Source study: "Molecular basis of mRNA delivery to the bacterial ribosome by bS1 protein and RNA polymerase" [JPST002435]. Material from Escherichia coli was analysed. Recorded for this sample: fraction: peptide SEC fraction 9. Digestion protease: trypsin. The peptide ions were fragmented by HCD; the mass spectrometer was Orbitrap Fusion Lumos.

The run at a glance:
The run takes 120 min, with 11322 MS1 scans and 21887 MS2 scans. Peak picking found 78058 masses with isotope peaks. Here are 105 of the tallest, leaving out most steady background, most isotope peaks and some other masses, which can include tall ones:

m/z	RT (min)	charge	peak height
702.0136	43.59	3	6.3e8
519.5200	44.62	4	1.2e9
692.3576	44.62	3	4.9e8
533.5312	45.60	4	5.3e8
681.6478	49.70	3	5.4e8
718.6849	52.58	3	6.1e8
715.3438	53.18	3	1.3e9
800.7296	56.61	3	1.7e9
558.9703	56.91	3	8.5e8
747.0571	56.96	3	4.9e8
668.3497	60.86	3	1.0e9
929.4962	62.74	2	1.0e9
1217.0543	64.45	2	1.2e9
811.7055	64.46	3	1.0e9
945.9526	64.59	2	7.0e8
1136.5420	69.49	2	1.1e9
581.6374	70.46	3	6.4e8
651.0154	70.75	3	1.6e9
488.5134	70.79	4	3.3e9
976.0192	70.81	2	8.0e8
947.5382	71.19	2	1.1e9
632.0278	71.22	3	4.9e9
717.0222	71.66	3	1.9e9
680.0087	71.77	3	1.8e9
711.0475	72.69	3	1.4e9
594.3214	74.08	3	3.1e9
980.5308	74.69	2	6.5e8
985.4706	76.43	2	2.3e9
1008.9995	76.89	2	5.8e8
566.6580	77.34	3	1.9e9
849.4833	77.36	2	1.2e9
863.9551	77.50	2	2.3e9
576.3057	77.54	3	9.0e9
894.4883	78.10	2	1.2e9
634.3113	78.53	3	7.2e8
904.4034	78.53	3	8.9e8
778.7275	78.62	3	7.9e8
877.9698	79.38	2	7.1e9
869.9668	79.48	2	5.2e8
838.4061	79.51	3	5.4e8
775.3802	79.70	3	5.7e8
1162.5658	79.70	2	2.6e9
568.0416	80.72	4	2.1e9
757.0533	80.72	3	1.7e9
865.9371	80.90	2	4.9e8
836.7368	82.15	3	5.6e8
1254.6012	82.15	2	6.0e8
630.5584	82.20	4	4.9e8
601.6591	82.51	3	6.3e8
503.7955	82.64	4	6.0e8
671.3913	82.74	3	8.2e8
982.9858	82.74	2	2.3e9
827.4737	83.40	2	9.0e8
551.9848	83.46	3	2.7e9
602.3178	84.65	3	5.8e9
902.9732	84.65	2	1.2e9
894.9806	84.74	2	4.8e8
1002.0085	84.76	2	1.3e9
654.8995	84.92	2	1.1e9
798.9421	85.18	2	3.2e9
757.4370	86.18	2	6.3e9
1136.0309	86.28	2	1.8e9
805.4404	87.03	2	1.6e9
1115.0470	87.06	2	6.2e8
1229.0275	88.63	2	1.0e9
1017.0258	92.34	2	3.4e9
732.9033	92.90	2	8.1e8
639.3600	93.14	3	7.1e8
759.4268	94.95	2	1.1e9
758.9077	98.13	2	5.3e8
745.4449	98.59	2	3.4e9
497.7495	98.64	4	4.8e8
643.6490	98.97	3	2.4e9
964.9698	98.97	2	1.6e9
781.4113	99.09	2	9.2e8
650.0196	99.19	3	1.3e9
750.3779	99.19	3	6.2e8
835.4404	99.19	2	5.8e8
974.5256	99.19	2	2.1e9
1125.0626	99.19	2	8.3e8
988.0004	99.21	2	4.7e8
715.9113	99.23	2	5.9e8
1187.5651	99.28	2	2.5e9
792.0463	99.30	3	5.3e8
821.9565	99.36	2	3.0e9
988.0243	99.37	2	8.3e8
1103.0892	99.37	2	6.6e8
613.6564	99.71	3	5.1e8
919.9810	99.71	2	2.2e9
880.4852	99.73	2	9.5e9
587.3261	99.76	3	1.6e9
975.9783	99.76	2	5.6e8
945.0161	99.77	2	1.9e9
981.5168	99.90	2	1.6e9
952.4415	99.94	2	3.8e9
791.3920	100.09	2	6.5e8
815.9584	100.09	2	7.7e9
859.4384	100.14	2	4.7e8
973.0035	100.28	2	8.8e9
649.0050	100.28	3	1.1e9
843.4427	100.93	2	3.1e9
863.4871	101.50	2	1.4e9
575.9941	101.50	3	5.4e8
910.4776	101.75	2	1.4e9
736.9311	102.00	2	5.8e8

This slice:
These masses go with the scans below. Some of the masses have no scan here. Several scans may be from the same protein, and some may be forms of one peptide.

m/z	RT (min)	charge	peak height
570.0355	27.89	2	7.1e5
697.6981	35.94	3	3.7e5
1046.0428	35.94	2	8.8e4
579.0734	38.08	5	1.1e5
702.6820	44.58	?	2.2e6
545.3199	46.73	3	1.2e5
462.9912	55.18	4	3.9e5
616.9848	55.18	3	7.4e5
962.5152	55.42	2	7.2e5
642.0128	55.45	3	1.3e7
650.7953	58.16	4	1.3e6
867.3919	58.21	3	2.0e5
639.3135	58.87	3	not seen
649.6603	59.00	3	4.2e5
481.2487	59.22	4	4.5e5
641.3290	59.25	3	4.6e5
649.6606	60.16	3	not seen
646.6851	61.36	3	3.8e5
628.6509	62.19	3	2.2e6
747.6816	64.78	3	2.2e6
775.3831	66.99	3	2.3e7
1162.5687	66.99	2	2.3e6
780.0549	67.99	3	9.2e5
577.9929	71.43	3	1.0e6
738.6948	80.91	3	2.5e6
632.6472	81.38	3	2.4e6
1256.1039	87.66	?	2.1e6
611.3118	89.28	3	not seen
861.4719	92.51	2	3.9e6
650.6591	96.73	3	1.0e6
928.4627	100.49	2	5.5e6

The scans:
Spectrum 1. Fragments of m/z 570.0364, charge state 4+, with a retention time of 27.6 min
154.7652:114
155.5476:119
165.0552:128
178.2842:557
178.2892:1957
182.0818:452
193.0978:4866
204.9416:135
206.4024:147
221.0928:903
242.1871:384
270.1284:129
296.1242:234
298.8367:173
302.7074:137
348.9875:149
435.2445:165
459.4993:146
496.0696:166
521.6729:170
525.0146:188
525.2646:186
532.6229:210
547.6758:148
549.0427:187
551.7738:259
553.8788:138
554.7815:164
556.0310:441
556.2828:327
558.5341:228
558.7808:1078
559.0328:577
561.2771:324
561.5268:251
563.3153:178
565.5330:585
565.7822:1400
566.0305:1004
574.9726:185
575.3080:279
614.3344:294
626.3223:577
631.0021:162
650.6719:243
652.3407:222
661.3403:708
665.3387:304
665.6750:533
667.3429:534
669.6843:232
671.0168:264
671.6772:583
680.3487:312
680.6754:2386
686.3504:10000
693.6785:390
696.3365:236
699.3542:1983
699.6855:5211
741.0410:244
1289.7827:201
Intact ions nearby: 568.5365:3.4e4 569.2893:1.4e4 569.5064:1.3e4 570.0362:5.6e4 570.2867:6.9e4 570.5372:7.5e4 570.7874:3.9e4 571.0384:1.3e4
Rank 1: none found

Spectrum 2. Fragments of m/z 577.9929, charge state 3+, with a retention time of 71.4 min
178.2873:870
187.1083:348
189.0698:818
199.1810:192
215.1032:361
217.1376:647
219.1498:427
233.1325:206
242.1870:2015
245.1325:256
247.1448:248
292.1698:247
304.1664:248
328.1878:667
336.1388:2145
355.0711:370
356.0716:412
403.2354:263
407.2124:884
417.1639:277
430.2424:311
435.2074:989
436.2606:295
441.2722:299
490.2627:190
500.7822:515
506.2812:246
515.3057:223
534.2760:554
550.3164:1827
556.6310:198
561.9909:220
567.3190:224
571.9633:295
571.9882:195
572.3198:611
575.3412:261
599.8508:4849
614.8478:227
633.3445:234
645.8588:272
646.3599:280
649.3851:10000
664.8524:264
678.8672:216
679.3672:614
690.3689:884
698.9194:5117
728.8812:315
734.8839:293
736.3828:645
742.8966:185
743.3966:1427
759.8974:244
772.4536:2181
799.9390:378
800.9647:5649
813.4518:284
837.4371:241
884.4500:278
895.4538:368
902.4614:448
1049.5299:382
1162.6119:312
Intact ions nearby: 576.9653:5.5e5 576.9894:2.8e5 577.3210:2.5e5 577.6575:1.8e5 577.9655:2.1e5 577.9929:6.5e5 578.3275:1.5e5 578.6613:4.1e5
Rank 1: MGFVVVVELTQRPTR (confident)
From: Ribonuclease R (rnr, P21499)
Peak identities:
189.0698 b2
219.1498 internal FV-28
247.1448 internal FV
304.1664 internal GFV
328.1878 internal VVE
336.1388 b3
403.2354 internal GFVV
407.2124 a4
435.2074 b4
436.2606 y7^2
441.2722 internal VVEL
500.7822 y8^2
506.2812 a5
515.3057 y13^3
534.2760 b5
550.3164 y9^2
571.9882 parent-18^3
572.3198 parent-17^3
599.8508 y10^2
633.3445 b6
649.3851 y11^2
698.9194 y12^2
772.4536 y13^2
800.9647 y14^2

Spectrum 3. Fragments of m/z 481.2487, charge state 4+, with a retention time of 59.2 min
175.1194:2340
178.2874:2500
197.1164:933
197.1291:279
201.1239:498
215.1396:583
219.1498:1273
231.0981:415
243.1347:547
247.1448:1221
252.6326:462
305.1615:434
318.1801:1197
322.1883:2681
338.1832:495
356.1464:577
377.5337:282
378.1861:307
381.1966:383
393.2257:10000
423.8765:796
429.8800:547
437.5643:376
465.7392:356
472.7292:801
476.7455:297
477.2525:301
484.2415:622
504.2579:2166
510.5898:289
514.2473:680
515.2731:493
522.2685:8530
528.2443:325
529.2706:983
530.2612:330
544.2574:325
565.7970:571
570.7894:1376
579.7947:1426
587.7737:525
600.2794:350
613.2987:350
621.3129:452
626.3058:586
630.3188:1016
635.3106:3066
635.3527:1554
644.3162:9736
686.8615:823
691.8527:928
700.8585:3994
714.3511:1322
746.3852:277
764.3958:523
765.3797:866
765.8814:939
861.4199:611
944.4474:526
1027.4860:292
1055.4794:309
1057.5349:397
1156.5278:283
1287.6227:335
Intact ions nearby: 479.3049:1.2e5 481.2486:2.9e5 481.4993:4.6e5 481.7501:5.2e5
Rank 1: VTHFDKTDITELEAFR (confident)
From: Dihydrolipoyllysine-residue acetyltransferase component of pyruvate dehydrogenase complex (aceF, P06959)
Peak identities:
175.1194 y1
197.1164 y3^2
197.1291 internal IT-18
201.1239 b2
215.1396 internal IT
231.0981 internal TE
243.1347 internal EL
252.6326 y4-18^2
305.1615 y2-17
318.1801 y5^2
322.1883 y2
338.1832 b3
393.2257 y3
429.8800 b11^3
472.7292 b8^2
476.7455 parent-18^4
504.2579 y4-18
510.5898 b13^3
522.2685 y4
529.2706 b9^2
570.7894 b10-18^2
579.7947 b10^2
600.2794 b5
635.3106 b11-18^2
635.3527 y5
644.3162 b11^2
691.8527 b12-18^2
700.8585 b12^2
746.3852 y6-18
764.3958 y6
765.3797 b13^2
765.8814 b13^2 isotope
944.4474 b8
1057.5349 b9
1287.6227 b11

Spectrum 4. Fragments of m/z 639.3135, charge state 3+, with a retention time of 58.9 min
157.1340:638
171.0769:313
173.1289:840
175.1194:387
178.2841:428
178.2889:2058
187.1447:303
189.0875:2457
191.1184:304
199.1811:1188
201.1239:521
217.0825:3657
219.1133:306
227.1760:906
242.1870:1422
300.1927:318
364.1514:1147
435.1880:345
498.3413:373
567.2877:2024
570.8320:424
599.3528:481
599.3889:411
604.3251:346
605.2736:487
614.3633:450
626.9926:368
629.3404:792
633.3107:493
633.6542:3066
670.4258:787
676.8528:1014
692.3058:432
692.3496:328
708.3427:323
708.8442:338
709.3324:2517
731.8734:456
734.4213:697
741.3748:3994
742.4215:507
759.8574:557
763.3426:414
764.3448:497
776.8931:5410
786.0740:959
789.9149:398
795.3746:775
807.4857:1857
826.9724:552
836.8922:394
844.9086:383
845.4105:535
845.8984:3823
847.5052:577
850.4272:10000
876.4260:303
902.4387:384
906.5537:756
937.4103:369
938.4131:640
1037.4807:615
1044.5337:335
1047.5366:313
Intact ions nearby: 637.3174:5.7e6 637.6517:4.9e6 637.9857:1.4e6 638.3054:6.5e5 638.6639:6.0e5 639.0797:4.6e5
Rank 1: SEFAEN(-nh3)DAYVHATPLIR (leaning)
From: Dihydrolipoyllysine-residue acetyltransferase component of pyruvate dehydrogenase complex (aceF, P06959), if the peptide is right
Peak identities:
175.1194 y1
189.0875 a2
191.1184 internal FA-28
199.1811 internal LI-28
217.0825 b2
219.1133 internal FA
227.1760 internal LI
364.1514 b3
435.1880 b4
498.3413 y4
567.2877 y15^3
570.8320 y10^2
599.3889 y5
633.3107 parent-18^3
670.4258 y6
676.8528 y12^2
741.3748 y13^2
776.8931 y14^2
807.4857 y7
850.4272 y15^2
906.5537 y8

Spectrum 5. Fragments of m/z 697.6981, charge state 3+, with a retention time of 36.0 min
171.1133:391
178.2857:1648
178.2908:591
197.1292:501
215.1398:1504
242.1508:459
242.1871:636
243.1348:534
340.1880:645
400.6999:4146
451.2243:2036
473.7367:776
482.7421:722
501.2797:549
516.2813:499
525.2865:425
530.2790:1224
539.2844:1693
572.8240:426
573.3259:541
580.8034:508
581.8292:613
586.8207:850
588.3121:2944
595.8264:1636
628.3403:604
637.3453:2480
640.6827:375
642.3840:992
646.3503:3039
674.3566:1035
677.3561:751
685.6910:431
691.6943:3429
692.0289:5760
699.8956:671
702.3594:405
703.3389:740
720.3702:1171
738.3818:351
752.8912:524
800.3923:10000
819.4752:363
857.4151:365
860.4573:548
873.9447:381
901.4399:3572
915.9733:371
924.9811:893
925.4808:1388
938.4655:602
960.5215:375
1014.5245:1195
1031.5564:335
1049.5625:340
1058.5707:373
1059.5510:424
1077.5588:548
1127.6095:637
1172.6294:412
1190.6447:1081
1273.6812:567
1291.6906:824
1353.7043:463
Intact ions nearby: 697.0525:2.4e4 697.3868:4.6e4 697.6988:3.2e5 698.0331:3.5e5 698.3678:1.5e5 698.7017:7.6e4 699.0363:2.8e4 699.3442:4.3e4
Rank 1: ELETKHPELITPDSPTQR (confident)
From: DNA ligase (ligA, Q8XBL5)
Peak identities:
215.1398 a2
243.1348 b2
340.1880 internal PEL
400.6999 y7^2
451.2243 y8^2
473.7367 b8-18^2
482.7421 b8^2
501.2797 y4
530.2790 b9-18^2
539.2844 b9^2
586.8207 b10-18^2
588.3121 y5
595.8264 b10^2
637.3453 b11-18^2
646.3503 b11^2
677.3561 y12^2
691.6943 parent-18^3
692.0289 parent-17^3
703.3389 y6
720.3702 b6-18
738.3818 b6
800.3923 y7
860.4573 y15^2
901.4399 y8
915.9733 y16-18^2
924.9811 y16^2
925.4808 y16^2 isotope
1014.5245 y9
1049.5625 a9
1059.5510 b9-18
1077.5588 b9
1127.6095 y10
1172.6294 b10-18
1190.6447 b10
1273.6812 b11-18
1291.6906 b11
1353.7043 y12

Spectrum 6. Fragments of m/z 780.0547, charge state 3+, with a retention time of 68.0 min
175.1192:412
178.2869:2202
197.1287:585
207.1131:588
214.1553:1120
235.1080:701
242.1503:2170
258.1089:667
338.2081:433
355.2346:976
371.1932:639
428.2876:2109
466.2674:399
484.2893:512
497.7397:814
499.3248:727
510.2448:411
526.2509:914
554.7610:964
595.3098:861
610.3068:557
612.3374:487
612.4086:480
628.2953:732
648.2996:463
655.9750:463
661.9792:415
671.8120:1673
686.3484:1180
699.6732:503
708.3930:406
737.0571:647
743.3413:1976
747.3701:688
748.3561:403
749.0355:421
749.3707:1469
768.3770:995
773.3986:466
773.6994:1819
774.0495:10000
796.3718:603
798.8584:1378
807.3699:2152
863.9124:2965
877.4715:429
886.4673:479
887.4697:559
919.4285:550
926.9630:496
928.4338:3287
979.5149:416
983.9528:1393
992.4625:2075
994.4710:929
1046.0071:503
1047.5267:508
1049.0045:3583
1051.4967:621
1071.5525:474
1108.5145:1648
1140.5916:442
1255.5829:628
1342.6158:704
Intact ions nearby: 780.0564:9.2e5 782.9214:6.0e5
Rank 1: QLLQELQE(me)SFGGPTGEHNSPR (fairly confident)
From: Chaperone protein DnaJ (dnaJ, Q8XA65)
Peak identities:
175.1192 y1
207.1131 internal SF-28
214.1553 a2
235.1080 internal SF
242.1503 b2
258.1089 internal QE
338.2081 b3-17
355.2346 b3
371.1932 internal LQE
466.2674 b4-17
497.7397 y9^2
526.2509 y10^2
554.7610 y11^2
595.3098 b5-17
610.3068 y5
612.3374 b5
628.2953 y12^2
661.9792 y18^3
671.8120 y13^2
699.6732 y19^3
708.3930 b6-17
743.3413 y14^2
774.0495 parent-18^3
796.3718 y7
798.8584 y15-17^2
807.3699 y15^2
863.9124 y16^2
919.4285 y17-18^2
928.4338 y17^2
979.5149 b8-17
983.9528 y18-17^2
992.4625 y18^2
994.4710 y9
1049.0045 y19^2
1051.4967 y10
1108.5145 y11
1255.5829 y12
1342.6158 y13

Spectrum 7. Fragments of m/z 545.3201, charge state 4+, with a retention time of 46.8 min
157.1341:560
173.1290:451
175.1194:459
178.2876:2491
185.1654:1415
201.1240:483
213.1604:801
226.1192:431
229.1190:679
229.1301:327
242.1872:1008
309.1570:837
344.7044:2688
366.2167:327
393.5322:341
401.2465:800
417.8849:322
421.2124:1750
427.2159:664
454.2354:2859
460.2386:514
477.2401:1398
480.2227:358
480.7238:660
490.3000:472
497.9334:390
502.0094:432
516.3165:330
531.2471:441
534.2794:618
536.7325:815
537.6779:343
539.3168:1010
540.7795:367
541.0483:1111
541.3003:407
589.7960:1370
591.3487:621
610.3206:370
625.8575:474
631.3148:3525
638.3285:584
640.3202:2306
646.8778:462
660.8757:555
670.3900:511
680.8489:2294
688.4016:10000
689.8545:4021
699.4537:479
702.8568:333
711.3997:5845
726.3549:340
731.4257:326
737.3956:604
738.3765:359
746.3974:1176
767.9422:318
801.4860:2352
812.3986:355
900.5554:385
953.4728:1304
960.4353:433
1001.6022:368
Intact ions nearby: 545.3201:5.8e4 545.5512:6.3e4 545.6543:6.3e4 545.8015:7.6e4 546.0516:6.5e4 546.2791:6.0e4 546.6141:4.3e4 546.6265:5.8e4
Rank 1: no reliable match

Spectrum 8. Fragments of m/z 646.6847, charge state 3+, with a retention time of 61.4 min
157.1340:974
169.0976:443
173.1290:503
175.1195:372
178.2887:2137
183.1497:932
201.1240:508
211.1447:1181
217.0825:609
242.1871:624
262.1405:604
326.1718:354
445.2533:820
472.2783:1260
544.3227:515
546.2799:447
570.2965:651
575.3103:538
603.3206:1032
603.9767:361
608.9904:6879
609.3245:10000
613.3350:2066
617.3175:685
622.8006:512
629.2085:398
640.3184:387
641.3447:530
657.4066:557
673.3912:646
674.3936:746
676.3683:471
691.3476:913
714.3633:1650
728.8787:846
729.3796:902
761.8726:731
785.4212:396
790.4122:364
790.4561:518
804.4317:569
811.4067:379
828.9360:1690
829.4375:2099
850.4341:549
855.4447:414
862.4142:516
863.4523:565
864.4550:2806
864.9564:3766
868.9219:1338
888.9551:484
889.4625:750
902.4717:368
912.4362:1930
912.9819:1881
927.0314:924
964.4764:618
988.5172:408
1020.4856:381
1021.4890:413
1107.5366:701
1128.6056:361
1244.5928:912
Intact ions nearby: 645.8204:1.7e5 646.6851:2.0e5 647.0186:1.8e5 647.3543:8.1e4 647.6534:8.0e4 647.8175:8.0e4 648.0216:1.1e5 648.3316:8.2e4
Rank 1: LPASILVHE(me)NSYQPLDK (fairly confident)
From: Oxygen-insensitive NADPH nitroreductase (nfsA, P17117)
Peak identities:
183.1497 a2
211.1447 b2
262.1405 y2
326.1718 internal PLD
472.2783 y4
608.9904 y16^3
609.3245 y16^3 isotope
622.8006 y10^2
728.8787 y12^2
729.3796 y12^2 isotope
785.4212 y13^2
828.9360 y14^2
829.4375 y14^2 isotope
850.4341 y7
855.4447 y15-18^2
864.4550 y15^2
864.9564 y15^2 isotope
912.9819 y16^2
964.4764 y8
1107.5366 y9
1244.5928 y10

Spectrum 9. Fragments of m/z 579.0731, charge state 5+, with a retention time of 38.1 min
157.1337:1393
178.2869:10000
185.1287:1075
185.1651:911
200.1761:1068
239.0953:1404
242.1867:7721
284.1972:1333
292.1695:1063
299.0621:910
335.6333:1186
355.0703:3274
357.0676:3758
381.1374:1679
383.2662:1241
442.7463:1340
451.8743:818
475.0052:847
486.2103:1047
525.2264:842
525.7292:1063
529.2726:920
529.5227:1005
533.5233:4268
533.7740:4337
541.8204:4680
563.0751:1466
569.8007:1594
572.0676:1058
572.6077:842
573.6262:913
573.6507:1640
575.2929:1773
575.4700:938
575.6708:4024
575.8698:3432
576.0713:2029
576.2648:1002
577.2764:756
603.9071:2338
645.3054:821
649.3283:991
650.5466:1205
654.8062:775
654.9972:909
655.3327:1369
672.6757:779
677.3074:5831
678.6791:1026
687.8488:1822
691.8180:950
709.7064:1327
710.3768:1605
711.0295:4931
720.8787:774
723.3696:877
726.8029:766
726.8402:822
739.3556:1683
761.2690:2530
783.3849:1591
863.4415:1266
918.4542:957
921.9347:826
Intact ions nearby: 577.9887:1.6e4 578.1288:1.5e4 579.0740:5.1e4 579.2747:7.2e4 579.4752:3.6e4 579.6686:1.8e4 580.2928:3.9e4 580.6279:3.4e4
Rank 1: ANHYC(cam)DPATHHFNEDIRDITLSHK (fairly confident)
From: DNA-cytosine methyltransferase (dcm, P0AEE0)
Peak identities:
381.1374 b6^2
486.2103 b4
541.8204 y9^2
575.4700 parent-18^5
575.6708 parent-17^5
575.8698 parent-17^5 isotope
576.0713 parent-17^5 2nd isotope
603.9071 b15^3
654.9972 y16^3
655.3327 y16^3 isotope
678.6791 y17^3
711.0295 y18^3
720.8787 y12^2
761.2690 b6

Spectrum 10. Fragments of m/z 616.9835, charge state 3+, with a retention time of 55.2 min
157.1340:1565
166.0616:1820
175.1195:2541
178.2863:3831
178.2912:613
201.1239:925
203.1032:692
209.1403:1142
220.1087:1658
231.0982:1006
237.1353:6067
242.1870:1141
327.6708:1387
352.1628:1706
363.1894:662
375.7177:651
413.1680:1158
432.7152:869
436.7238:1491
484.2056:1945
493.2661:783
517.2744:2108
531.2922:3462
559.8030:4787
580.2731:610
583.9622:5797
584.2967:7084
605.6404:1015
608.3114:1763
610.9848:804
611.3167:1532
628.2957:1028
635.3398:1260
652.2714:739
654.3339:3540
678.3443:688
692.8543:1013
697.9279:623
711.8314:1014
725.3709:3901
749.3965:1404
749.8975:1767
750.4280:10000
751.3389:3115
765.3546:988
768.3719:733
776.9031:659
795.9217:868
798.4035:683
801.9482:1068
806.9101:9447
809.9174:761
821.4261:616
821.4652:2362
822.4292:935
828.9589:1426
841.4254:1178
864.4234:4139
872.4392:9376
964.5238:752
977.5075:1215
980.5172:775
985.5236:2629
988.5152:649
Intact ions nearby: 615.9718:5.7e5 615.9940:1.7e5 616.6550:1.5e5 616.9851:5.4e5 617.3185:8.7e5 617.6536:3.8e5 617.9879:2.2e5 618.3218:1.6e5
Rank 1: VHDLDGNLIFAHNLDR (confident)
From: Pyridoxal phosphate phosphatase YigL (yigL, Q8X8L6)
Peak identities:
175.1195 y1
209.1403 a2
237.1353 b2
327.6708 y5^2
352.1628 b3
363.1894 y6^2
432.7152 b8^2
436.7238 y7^2
493.2661 y8^2
517.2744 y4
580.2731 b5
583.9622 y15^3
584.2967 y15^3 isotope
610.9848 parent-18^3
611.3167 parent-18^3 isotope
635.3398 y11^2
654.3339 y5
692.8543 y12^2
725.3709 y6
749.3965 y13^2
749.8975 y13^2 isotope
751.3389 b7
798.4035 y14-17^2
806.9101 y14^2
864.4234 b8
872.4392 y7
977.5075 b9
985.5236 y8

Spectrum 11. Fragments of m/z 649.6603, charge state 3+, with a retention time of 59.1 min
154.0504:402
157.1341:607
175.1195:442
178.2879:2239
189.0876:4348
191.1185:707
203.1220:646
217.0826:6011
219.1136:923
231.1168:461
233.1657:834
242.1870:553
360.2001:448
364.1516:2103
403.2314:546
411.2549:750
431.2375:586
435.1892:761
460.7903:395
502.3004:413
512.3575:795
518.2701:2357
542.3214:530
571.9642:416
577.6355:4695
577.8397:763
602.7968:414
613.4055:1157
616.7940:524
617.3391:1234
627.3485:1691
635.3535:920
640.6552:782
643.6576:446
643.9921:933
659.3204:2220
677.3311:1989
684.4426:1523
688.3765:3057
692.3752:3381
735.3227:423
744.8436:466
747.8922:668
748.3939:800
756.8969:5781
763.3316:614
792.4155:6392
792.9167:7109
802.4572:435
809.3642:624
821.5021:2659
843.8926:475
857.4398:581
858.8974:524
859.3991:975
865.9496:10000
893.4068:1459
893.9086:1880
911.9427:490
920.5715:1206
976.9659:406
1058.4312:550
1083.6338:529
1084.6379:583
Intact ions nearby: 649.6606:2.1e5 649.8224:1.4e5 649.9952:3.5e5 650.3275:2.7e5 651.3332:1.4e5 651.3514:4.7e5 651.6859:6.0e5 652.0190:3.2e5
Rank 1: SEFAENDAYVHATPLIR(me) (tentative)
From: Dihydrolipoyllysine-residue acetyltransferase component of pyruvate dehydrogenase complex (aceF, P06959), if the peptide is right
Peak identities:
189.0876 a2
191.1185 internal FA-28
217.0826 b2
219.1136 internal FA
364.1516 b3
411.2549 y7^2
435.1892 b4
460.7903 y8^2
512.3575 y4
542.3214 y9^2
577.6355 y15^3
577.8397 y10^2
613.4055 y5
635.3535 y11^2
643.6576 parent-18^3
643.9921 parent-18^3 isotope
684.4426 y6
692.3752 y12^2
747.8922 y13-18^2
748.3939 y13-18^2 isotope
756.8969 y13^2
792.4155 y14^2
792.9167 y14^2 isotope
821.5021 y7
857.4398 y15-17^2
865.9496 y15^2
920.5715 y8
1083.6338 y9
1084.6379 y9 isotope

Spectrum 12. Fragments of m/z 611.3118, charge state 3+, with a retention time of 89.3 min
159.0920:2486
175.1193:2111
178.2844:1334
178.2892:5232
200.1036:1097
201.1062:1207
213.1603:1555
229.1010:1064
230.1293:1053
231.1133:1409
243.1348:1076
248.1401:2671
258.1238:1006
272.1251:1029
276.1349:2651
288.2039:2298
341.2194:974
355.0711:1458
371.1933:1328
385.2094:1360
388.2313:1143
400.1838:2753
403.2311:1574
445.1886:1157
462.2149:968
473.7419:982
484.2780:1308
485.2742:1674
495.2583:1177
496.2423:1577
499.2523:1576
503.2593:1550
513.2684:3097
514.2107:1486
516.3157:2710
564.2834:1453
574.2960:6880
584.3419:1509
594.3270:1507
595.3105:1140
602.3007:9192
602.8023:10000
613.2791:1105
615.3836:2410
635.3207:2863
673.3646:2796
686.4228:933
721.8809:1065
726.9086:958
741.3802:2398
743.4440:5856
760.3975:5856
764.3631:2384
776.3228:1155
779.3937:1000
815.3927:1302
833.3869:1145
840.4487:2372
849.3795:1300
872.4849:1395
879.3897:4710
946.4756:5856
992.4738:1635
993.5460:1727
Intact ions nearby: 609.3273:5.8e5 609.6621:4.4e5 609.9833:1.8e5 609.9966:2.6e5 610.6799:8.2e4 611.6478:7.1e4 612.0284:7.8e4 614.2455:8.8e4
Rank 1: AQELGIEVIDEAEM(ox)LR (confident)
From: DNA ligase (ligA, Q8XBL5)
Peak identities:
175.1193 y1
200.1036 b2
288.2039 y2
499.2523 b5
564.2834 y4
594.3270 b6-18
595.3105 b6-17
635.3207 y5
741.3802 b7
764.3631 y6
815.3927 y7-64
840.4487 b8
879.3897 y7
992.4738 y8

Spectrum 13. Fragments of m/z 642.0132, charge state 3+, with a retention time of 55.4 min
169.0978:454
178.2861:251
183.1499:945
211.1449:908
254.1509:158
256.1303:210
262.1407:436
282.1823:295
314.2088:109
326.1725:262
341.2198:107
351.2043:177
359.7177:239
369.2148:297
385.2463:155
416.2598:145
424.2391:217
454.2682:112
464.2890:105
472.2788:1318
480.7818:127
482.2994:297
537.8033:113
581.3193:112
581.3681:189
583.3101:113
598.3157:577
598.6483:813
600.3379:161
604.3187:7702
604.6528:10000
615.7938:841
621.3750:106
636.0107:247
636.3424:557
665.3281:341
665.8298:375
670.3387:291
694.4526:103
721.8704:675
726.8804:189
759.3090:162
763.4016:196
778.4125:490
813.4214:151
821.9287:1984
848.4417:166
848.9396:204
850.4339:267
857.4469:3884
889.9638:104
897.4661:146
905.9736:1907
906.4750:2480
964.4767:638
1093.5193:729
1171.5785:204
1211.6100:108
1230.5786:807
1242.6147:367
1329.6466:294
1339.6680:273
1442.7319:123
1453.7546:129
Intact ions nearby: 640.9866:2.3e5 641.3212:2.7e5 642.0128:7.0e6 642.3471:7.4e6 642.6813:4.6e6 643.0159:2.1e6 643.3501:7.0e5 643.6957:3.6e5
Compared with scan 8, this peptide measures about 14.01 Da lighter. Shared peaks include scan 8's b2, y2, y4, y7 and y8. Shifted by that mass, divided by the ion's charge: scan 8's y9 to 1093.5193, y10 to 1230.5786, y10^2 to 615.7938, y12^2 to 721.8704, y13^2 to 778.4125.
Rank 1: LPASILVHENSYQPLDK (confident)
From: Oxygen-insensitive NADPH nitroreductase (nfsA, P17117)
Peak identities:
169.0978 internal PA
183.1499 a2
211.1449 b2
256.1303 internal PAS
262.1407 y2
282.1823 b3
314.2088 internal SIL
326.1725 internal PLD
341.2198 a4
351.2043 b4-18
369.2148 b4
385.2463 internal ASIL
416.2598 b8^2
454.2682 y4-18
464.2890 b5-18
472.2788 y4
480.7818 b9^2
482.2994 b5
537.8033 b10^2
581.3193 b11^2
581.3681 internal PASILV
583.3101 y5-17
600.3379 y5
604.3187 y16^3
604.6528 y16^3 isotope
615.7938 y10^2
636.0107 parent-18^3
636.3424 parent-17^3
665.3281 y11^2
665.8298 y11^2 isotope
694.4526 b7
721.8704 y12^2
726.8804 b13^2
763.4016 y6
778.4125 y13^2
813.4214 y14-17^2
821.9287 y14^2
848.4417 y15-18^2
848.9396 y15-17^2
850.4339 y7
857.4469 y15^2
897.4661 y16-17^2
905.9736 y16^2
906.4750 y16^2 isotope
964.4767 y8
1093.5193 y9
1230.5786 y10
1329.6466 y11
1442.7319 y12

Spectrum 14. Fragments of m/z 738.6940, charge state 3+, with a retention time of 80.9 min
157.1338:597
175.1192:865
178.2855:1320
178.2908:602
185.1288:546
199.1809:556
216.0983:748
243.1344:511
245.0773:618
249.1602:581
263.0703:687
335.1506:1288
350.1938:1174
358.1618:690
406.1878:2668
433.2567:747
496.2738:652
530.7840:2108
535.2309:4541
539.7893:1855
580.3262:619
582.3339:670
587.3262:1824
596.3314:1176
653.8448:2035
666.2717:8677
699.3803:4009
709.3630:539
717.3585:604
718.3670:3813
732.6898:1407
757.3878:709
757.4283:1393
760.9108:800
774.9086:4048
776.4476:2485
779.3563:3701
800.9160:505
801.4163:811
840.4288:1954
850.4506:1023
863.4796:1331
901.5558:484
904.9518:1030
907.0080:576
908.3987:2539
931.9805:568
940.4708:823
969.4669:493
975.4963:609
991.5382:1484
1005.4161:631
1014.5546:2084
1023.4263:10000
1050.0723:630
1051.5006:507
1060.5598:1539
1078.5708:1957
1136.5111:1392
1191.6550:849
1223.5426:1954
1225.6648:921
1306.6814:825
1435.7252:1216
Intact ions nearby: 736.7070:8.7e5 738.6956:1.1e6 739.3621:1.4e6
Rank 1: IYRFPVSQSIDELMEAC(cam)R (confident)
From: Branched-chain-amino-acid aminotransferase (ilvE, P0AB82)
Peak identities:
175.1192 y1
216.0983 internal SQ
243.1344 internal EL
245.0773 internal DE
249.1602 a2
335.1506 y2
358.1618 internal IDE
406.1878 y3
433.2567 b3
496.2738 b8^2
530.7840 b9-18^2
535.2309 y4
539.7893 b9^2
580.3262 b4
587.3262 b10-18^2
596.3314 b10^2
653.8448 b11^2
666.2717 y5
709.3630 b12-18^2
718.3670 b12^2
732.6898 parent-18^3
774.9086 b13^2
776.4476 b6
779.3563 y6
840.4288 b14^2
863.4796 b7
904.9518 b15^2
908.3987 y7
940.4708 b16^2
969.4669 y16^2
991.5382 b8
1005.4161 y8-18
1023.4263 y8
1060.5598 b9-18
1078.5708 b9
1136.5111 y9
1191.6550 b10
1223.5426 y10
1306.6814 b11
1435.7252 b12

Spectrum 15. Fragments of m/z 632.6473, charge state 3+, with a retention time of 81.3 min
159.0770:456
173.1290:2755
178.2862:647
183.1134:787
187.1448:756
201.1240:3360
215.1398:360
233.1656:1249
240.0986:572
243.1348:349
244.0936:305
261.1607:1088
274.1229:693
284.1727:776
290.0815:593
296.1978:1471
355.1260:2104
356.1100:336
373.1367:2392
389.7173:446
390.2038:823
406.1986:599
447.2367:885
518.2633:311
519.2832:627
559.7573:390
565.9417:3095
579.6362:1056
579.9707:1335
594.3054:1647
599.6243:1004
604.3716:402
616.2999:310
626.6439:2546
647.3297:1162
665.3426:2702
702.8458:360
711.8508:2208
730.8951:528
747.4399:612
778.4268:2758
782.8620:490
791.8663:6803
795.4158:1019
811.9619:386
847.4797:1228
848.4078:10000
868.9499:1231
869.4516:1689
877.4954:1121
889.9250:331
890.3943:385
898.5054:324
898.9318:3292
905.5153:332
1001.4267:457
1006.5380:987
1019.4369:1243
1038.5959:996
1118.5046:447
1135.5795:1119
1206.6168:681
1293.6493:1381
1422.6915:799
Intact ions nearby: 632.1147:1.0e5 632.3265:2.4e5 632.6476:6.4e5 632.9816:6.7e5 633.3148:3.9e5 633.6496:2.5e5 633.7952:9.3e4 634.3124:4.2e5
Rank 1: VTLC(cam)ESAEEVLAFYHK (confident)
From: DNA ligase (ligA, Q8XBL5)
Peak identities:
159.0770 internal SA
173.1290 a2
183.1134 b2-18
187.1448 internal TL-28
201.1240 b2
215.1398 internal TL
274.1229 internal LC(cam)
284.1727 y2
290.0815 internal C(cam)E
296.1978 b3-18
389.7173 y6^2
447.2367 y3
565.9417 y14^3
594.3054 y4
599.6243 y15^3
626.6439 parent-18^3
647.3297 y11^2
665.3426 y5
702.8458 y12-18^2
711.8508 y12^2
778.4268 y6
782.8620 y13-18^2
791.8663 y13^2
848.4078 y14^2
877.4954 y7
889.9250 y15-18^2
890.3943 b8
898.9318 y15^2
1001.4267 b9-18
1006.5380 y8
1019.4369 b9
1118.5046 b10
1135.5795 y9
1206.6168 y10
1293.6493 y11
1422.6915 y12

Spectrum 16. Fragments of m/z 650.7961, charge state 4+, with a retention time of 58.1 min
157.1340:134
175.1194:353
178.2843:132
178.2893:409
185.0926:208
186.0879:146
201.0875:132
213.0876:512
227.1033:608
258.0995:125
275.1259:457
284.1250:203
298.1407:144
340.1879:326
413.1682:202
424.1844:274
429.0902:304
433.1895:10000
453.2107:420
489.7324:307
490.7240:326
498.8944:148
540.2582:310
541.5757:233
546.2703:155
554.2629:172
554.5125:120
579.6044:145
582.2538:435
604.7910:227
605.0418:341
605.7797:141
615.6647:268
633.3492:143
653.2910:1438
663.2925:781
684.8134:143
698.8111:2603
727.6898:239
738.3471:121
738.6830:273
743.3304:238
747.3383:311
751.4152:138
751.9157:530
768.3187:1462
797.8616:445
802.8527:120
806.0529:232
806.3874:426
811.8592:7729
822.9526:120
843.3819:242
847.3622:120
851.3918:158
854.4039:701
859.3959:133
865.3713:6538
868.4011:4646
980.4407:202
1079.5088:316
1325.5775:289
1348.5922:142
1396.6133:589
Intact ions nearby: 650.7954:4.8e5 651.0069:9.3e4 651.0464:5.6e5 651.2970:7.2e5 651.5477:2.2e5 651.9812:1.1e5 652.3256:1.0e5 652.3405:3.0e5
Rank 1: HHEYLYHVMDAPEIPDAEYDR (confident)
From: DNA ligase (ligA, Q8XBL5)
Peak identities:
175.1194 y1
185.0926 internal PD-28
201.0875 internal AE
213.0876 internal PD
227.1033 internal PE
275.1259 b2
284.1250 internal DAP
298.1407 internal APE
340.1879 internal PEI
413.1682 internal DAPE
424.1844 y7-18^2
433.1895 y7^2
453.2107 y3
489.7324 y8^2
490.7240 b7^2
540.2582 b8^2
541.5757 b13^3
582.2538 y4
605.7797 b9^2
653.2910 y5
663.2925 b10^2
698.8111 b11^2
747.3383 b12^2
768.3187 y6
802.8527 b13-18^2
811.8592 b13^2
843.3819 b6
847.3622 y7-18
859.3959 b14-18^2
865.3713 y7
868.4011 b14^2
980.4407 b7
1079.5088 b8
1325.5775 b10
1396.6133 b11

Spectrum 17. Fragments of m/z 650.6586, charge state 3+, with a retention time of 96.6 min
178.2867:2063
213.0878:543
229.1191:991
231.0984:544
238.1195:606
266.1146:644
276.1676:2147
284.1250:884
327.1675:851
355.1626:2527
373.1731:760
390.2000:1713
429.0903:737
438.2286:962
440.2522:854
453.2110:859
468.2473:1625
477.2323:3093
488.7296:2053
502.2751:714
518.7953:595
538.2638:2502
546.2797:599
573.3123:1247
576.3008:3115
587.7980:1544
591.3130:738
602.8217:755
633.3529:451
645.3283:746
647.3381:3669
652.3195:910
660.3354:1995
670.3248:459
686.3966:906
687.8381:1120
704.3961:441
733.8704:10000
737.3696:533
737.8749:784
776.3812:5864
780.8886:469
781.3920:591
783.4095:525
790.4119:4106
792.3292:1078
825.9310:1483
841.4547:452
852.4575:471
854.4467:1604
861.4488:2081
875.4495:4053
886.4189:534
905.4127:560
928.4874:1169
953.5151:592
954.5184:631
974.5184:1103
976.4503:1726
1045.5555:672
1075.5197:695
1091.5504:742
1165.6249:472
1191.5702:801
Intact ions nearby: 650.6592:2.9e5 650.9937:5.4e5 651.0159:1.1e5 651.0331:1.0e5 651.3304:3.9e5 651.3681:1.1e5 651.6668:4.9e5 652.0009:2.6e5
Rank 1: no reliable match

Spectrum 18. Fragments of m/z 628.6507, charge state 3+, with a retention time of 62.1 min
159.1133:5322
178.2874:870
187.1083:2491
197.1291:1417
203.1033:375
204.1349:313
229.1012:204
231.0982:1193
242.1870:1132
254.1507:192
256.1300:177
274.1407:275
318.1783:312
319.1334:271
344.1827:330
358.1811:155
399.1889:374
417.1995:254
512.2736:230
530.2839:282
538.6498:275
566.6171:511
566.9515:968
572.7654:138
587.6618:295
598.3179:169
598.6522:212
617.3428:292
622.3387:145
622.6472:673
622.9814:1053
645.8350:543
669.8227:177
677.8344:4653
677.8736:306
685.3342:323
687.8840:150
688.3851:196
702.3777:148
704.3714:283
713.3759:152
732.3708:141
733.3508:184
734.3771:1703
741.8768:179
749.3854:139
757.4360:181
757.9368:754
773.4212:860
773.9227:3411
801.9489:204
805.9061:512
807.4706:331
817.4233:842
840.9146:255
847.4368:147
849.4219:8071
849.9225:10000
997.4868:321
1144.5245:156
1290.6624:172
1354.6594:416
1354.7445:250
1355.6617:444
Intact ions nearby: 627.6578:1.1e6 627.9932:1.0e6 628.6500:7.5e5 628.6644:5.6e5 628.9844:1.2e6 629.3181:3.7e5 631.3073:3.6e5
Rank 1: SVSE(me)LPIM(ox)HQDWLNGK (fairly confident)
Peak identities:
159.1133 a2
187.1083 b2
203.1033 internal SE(me)-28
204.1349 y2
231.0982 internal SE(me)
256.1300 b3-18
274.1407 b3
318.1783 y3
344.1827 internal SE(me)L
358.1811 internal PIM(ox)
399.1889 b4-18
417.1995 b4
512.2736 b5-18
530.2839 b5
566.6171 y14^3
566.9515 y14^3 isotope
572.7654 y9^2
617.3428 y5
622.6472 parent-18^3
622.9814 parent-17^3
645.8350 y11-64^2
677.8344 y11^2
702.3777 y12-64^2
732.3708 y6
734.3771 y12^2
805.9061 y13^2
817.4233 y14-64^2
840.9146 b14^2
849.4219 y14^2
849.9225 y14^2 isotope
997.4868 y8
1144.5245 y9
1290.6624 y11-64
1354.6594 y11
1355.6617 y11 isotope

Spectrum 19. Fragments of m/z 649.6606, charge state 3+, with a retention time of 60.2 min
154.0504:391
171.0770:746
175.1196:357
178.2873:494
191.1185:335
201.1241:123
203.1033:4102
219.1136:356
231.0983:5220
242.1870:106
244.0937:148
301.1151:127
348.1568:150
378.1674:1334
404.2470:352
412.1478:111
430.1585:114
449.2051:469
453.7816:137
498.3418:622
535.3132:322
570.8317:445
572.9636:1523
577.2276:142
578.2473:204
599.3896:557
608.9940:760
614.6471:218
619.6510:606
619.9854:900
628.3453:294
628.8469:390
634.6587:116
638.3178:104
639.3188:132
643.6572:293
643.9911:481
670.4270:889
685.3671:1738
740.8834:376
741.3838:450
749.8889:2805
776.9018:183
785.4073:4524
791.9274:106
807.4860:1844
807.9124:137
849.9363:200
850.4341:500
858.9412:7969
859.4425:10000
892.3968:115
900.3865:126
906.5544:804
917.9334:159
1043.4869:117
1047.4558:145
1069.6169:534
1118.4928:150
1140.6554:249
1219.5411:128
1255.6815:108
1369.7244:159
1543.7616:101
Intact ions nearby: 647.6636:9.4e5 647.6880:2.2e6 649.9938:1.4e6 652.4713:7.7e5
Rank 1: SE(me)FAENDAYVHATPLIR (fairly confident)
From: Dihydrolipoyllysine-residue acetyltransferase component of pyruvate dehydrogenase complex (aceF, P06959)
Peak identities:
175.1196 y1
191.1185 internal FA-28
203.1033 a2
219.1136 internal FA
231.0983 b2
244.0937 internal EN
301.1151 internal NDA
348.1568 internal FAE
378.1674 b3
404.2470 y7^2
430.1585 internal AEND
449.2051 b4
453.7816 y8^2
498.3418 y4
535.3132 y9^2
570.8317 y10^2
572.9636 y15^3
578.2473 b5
599.3896 y5
628.3453 y11^2
628.8469 y11^2 isotope
643.6572 parent-18^3
643.9911 parent-17^3
670.4270 y6
685.3671 y12^2
740.8834 y13-18^2
741.3838 y13-18^2 isotope
749.8889 y13^2
785.4073 y14^2
807.4860 y7
849.9363 y15-18^2
850.4341 y15-17^2
858.9412 y15^2
859.4425 y15^2 isotope
906.5544 y8
1069.6169 y9
1140.6554 y10
1255.6815 y11
1369.7244 y12

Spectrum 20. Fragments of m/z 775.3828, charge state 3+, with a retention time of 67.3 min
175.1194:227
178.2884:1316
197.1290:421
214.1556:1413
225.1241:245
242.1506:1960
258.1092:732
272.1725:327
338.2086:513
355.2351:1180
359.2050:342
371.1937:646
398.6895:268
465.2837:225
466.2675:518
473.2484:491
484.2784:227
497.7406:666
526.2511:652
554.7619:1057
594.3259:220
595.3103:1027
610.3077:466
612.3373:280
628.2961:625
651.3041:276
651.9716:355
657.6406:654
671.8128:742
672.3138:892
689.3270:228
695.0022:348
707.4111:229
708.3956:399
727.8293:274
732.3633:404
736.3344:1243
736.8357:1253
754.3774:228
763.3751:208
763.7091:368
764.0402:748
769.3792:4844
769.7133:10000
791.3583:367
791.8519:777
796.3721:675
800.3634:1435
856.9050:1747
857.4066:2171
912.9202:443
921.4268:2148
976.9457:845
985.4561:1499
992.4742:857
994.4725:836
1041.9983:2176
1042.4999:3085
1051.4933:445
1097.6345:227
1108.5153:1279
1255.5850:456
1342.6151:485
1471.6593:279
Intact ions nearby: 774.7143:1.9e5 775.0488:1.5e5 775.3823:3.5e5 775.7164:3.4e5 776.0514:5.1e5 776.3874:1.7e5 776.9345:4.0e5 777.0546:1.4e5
Compared with scan 6, this peptide measures about 14.02 Da lighter. The peaks in common include that scan's y10, y10^2, y11, y11^2, y12, y12^2, y13 and y13^2. Moved by the same mass, divided by the ion's charge: scan 6's y14^2 to 736.3344, y15^2 to 800.3634, y16^2 to 856.9050, y17^2 to 921.4268, y18^2 to 985.4561.
Rank 1: QLLQELQESFGGPTGEHNSPR (confident)
From: Chaperone protein DnaJ (dnaJ, Q8XA65)
Peak identities:
175.1194 y1
214.1556 a2
225.1241 b2-17
242.1506 b2
258.1092 internal QE
272.1725 y2
338.2086 b3-17
355.2351 b3
359.2050 y3
371.1937 internal LQE
398.6895 y7^2
465.2837 b4-18
466.2675 b4-17
473.2484 y4
484.2784 internal LLQE
497.7406 y9^2
526.2511 y10^2
554.7619 y11^2
594.3259 b5-18
595.3103 b5-17
610.3077 y5
612.3373 b5
628.2961 y12^2
671.8128 y13^2
672.3138 y13^2 isotope
695.0022 y19^3
707.4111 b6-18
708.3956 b6-17
736.3344 y14^2
736.8357 y14^2 isotope
769.3792 parent-18^3
769.7133 parent-17^3
791.3583 y15-18^2
791.8519 y15-17^2
796.3721 y7
800.3634 y15^2
856.9050 y16^2
857.4066 y16^2 isotope
912.9202 y17-17^2
921.4268 y17^2
976.9457 y18-17^2
985.4561 y18^2
994.4725 y9
1041.9983 y19^2
1042.4999 y19^2 isotope
1051.4933 y10
1108.5153 y11
1255.5850 y12
1342.6151 y13
1471.6593 y14

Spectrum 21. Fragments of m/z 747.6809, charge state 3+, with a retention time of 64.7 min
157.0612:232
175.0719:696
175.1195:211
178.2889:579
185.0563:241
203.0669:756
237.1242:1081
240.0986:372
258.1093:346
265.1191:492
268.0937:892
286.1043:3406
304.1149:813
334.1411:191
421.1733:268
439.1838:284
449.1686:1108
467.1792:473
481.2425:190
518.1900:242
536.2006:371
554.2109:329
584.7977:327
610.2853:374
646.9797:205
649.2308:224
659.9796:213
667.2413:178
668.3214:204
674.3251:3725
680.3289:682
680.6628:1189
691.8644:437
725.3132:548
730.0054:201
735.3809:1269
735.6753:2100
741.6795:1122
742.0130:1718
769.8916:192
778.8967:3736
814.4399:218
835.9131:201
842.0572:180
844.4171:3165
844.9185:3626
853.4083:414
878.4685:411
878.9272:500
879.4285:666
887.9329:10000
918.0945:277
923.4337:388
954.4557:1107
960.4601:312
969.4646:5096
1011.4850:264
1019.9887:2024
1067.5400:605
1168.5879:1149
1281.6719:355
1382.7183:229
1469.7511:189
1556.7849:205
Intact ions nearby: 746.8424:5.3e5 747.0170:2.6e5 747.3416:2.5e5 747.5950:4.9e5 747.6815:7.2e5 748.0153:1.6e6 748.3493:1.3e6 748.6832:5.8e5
Rank 1: no peptide assigned

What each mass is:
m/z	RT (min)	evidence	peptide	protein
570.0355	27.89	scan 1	not assigned	-
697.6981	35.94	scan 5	ELETKHPELITPDSPTQR	ligA
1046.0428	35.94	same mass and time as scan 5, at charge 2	ELETKHPELITPDSPTQR	ligA
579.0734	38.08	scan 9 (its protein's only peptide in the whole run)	ANHYC(cam)DPATHHFNEDIRDITLSHK	dcm (rests on one peptide)
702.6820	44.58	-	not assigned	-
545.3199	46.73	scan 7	not assigned	-
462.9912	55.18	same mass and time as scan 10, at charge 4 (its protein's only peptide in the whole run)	VHDLDGNLIFAHNLDR	yigL (rests on one peptide)
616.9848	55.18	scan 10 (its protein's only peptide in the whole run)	VHDLDGNLIFAHNLDR	yigL (rests on one peptide)
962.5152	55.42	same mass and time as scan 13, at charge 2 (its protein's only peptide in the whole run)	LPASILVHENSYQPLDK	nfsA (rests on one peptide)
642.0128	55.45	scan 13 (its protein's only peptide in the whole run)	LPASILVHENSYQPLDK	nfsA (rests on one peptide)
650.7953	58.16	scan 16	HHEYLYHVMDAPEIPDAEYDR	ligA
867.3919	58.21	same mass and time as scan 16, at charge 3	HHEYLYHVMDAPEIPDAEYDR	ligA
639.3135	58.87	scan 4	SEFAEN(-nh3)DAYVHATPLIR (uncertain)	aceF, if the peptide is right
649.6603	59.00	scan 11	SEFAENDAYVHATPLIR(me) (uncertain)	aceF, if the peptide is right
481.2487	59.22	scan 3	VTHFDKTDITELEAFR	aceF
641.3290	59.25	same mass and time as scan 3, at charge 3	VTHFDKTDITELEAFR	aceF
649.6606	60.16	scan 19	SE(me)FAENDAYVHATPLIR	aceF
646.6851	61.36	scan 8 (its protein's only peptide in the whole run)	LPASILVHE(me)NSYQPLDK	nfsA (rests on one peptide)
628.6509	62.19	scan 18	SVSE(me)LPIM(ox)HQDWLNGK	-
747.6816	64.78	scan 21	not assigned	-
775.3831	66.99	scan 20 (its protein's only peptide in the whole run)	QLLQELQESFGGPTGEHNSPR	dnaJ (rests on one peptide)
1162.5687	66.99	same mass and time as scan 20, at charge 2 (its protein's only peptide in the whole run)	QLLQELQESFGGPTGEHNSPR	dnaJ (rests on one peptide)
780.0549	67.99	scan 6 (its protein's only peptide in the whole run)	QLLQELQE(me)SFGGPTGEHNSPR	dnaJ (rests on one peptide)
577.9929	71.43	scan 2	MGFVVVVELTQRPTR	rnr
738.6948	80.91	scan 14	IYRFPVSQSIDELMEAC(cam)R	ilvE
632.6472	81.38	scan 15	VTLC(cam)ESAEEVLAFYHK	ligA
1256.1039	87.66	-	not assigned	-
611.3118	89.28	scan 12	AQELGIEVIDEAEM(ox)LR	ligA
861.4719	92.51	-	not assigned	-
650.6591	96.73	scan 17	not assigned	-
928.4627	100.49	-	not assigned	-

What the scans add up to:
- Scans 3 and 19: 2 peptides of Dihydrolipoyllysine-residue acetyltransferase component of pyruvate dehydrogenase complex (aceF, P06959). These scans cover residues 318-334 and 426-441 of its 630 residues. Scans 4 and 11 may belong here too.
- Scans 5, 12, 15 and 16: 4 peptides of DNA ligase (ligA, Q8XBL5). These scans cover residues 17-37, 44-61, 257-272 and 652-667 of its 671 residues.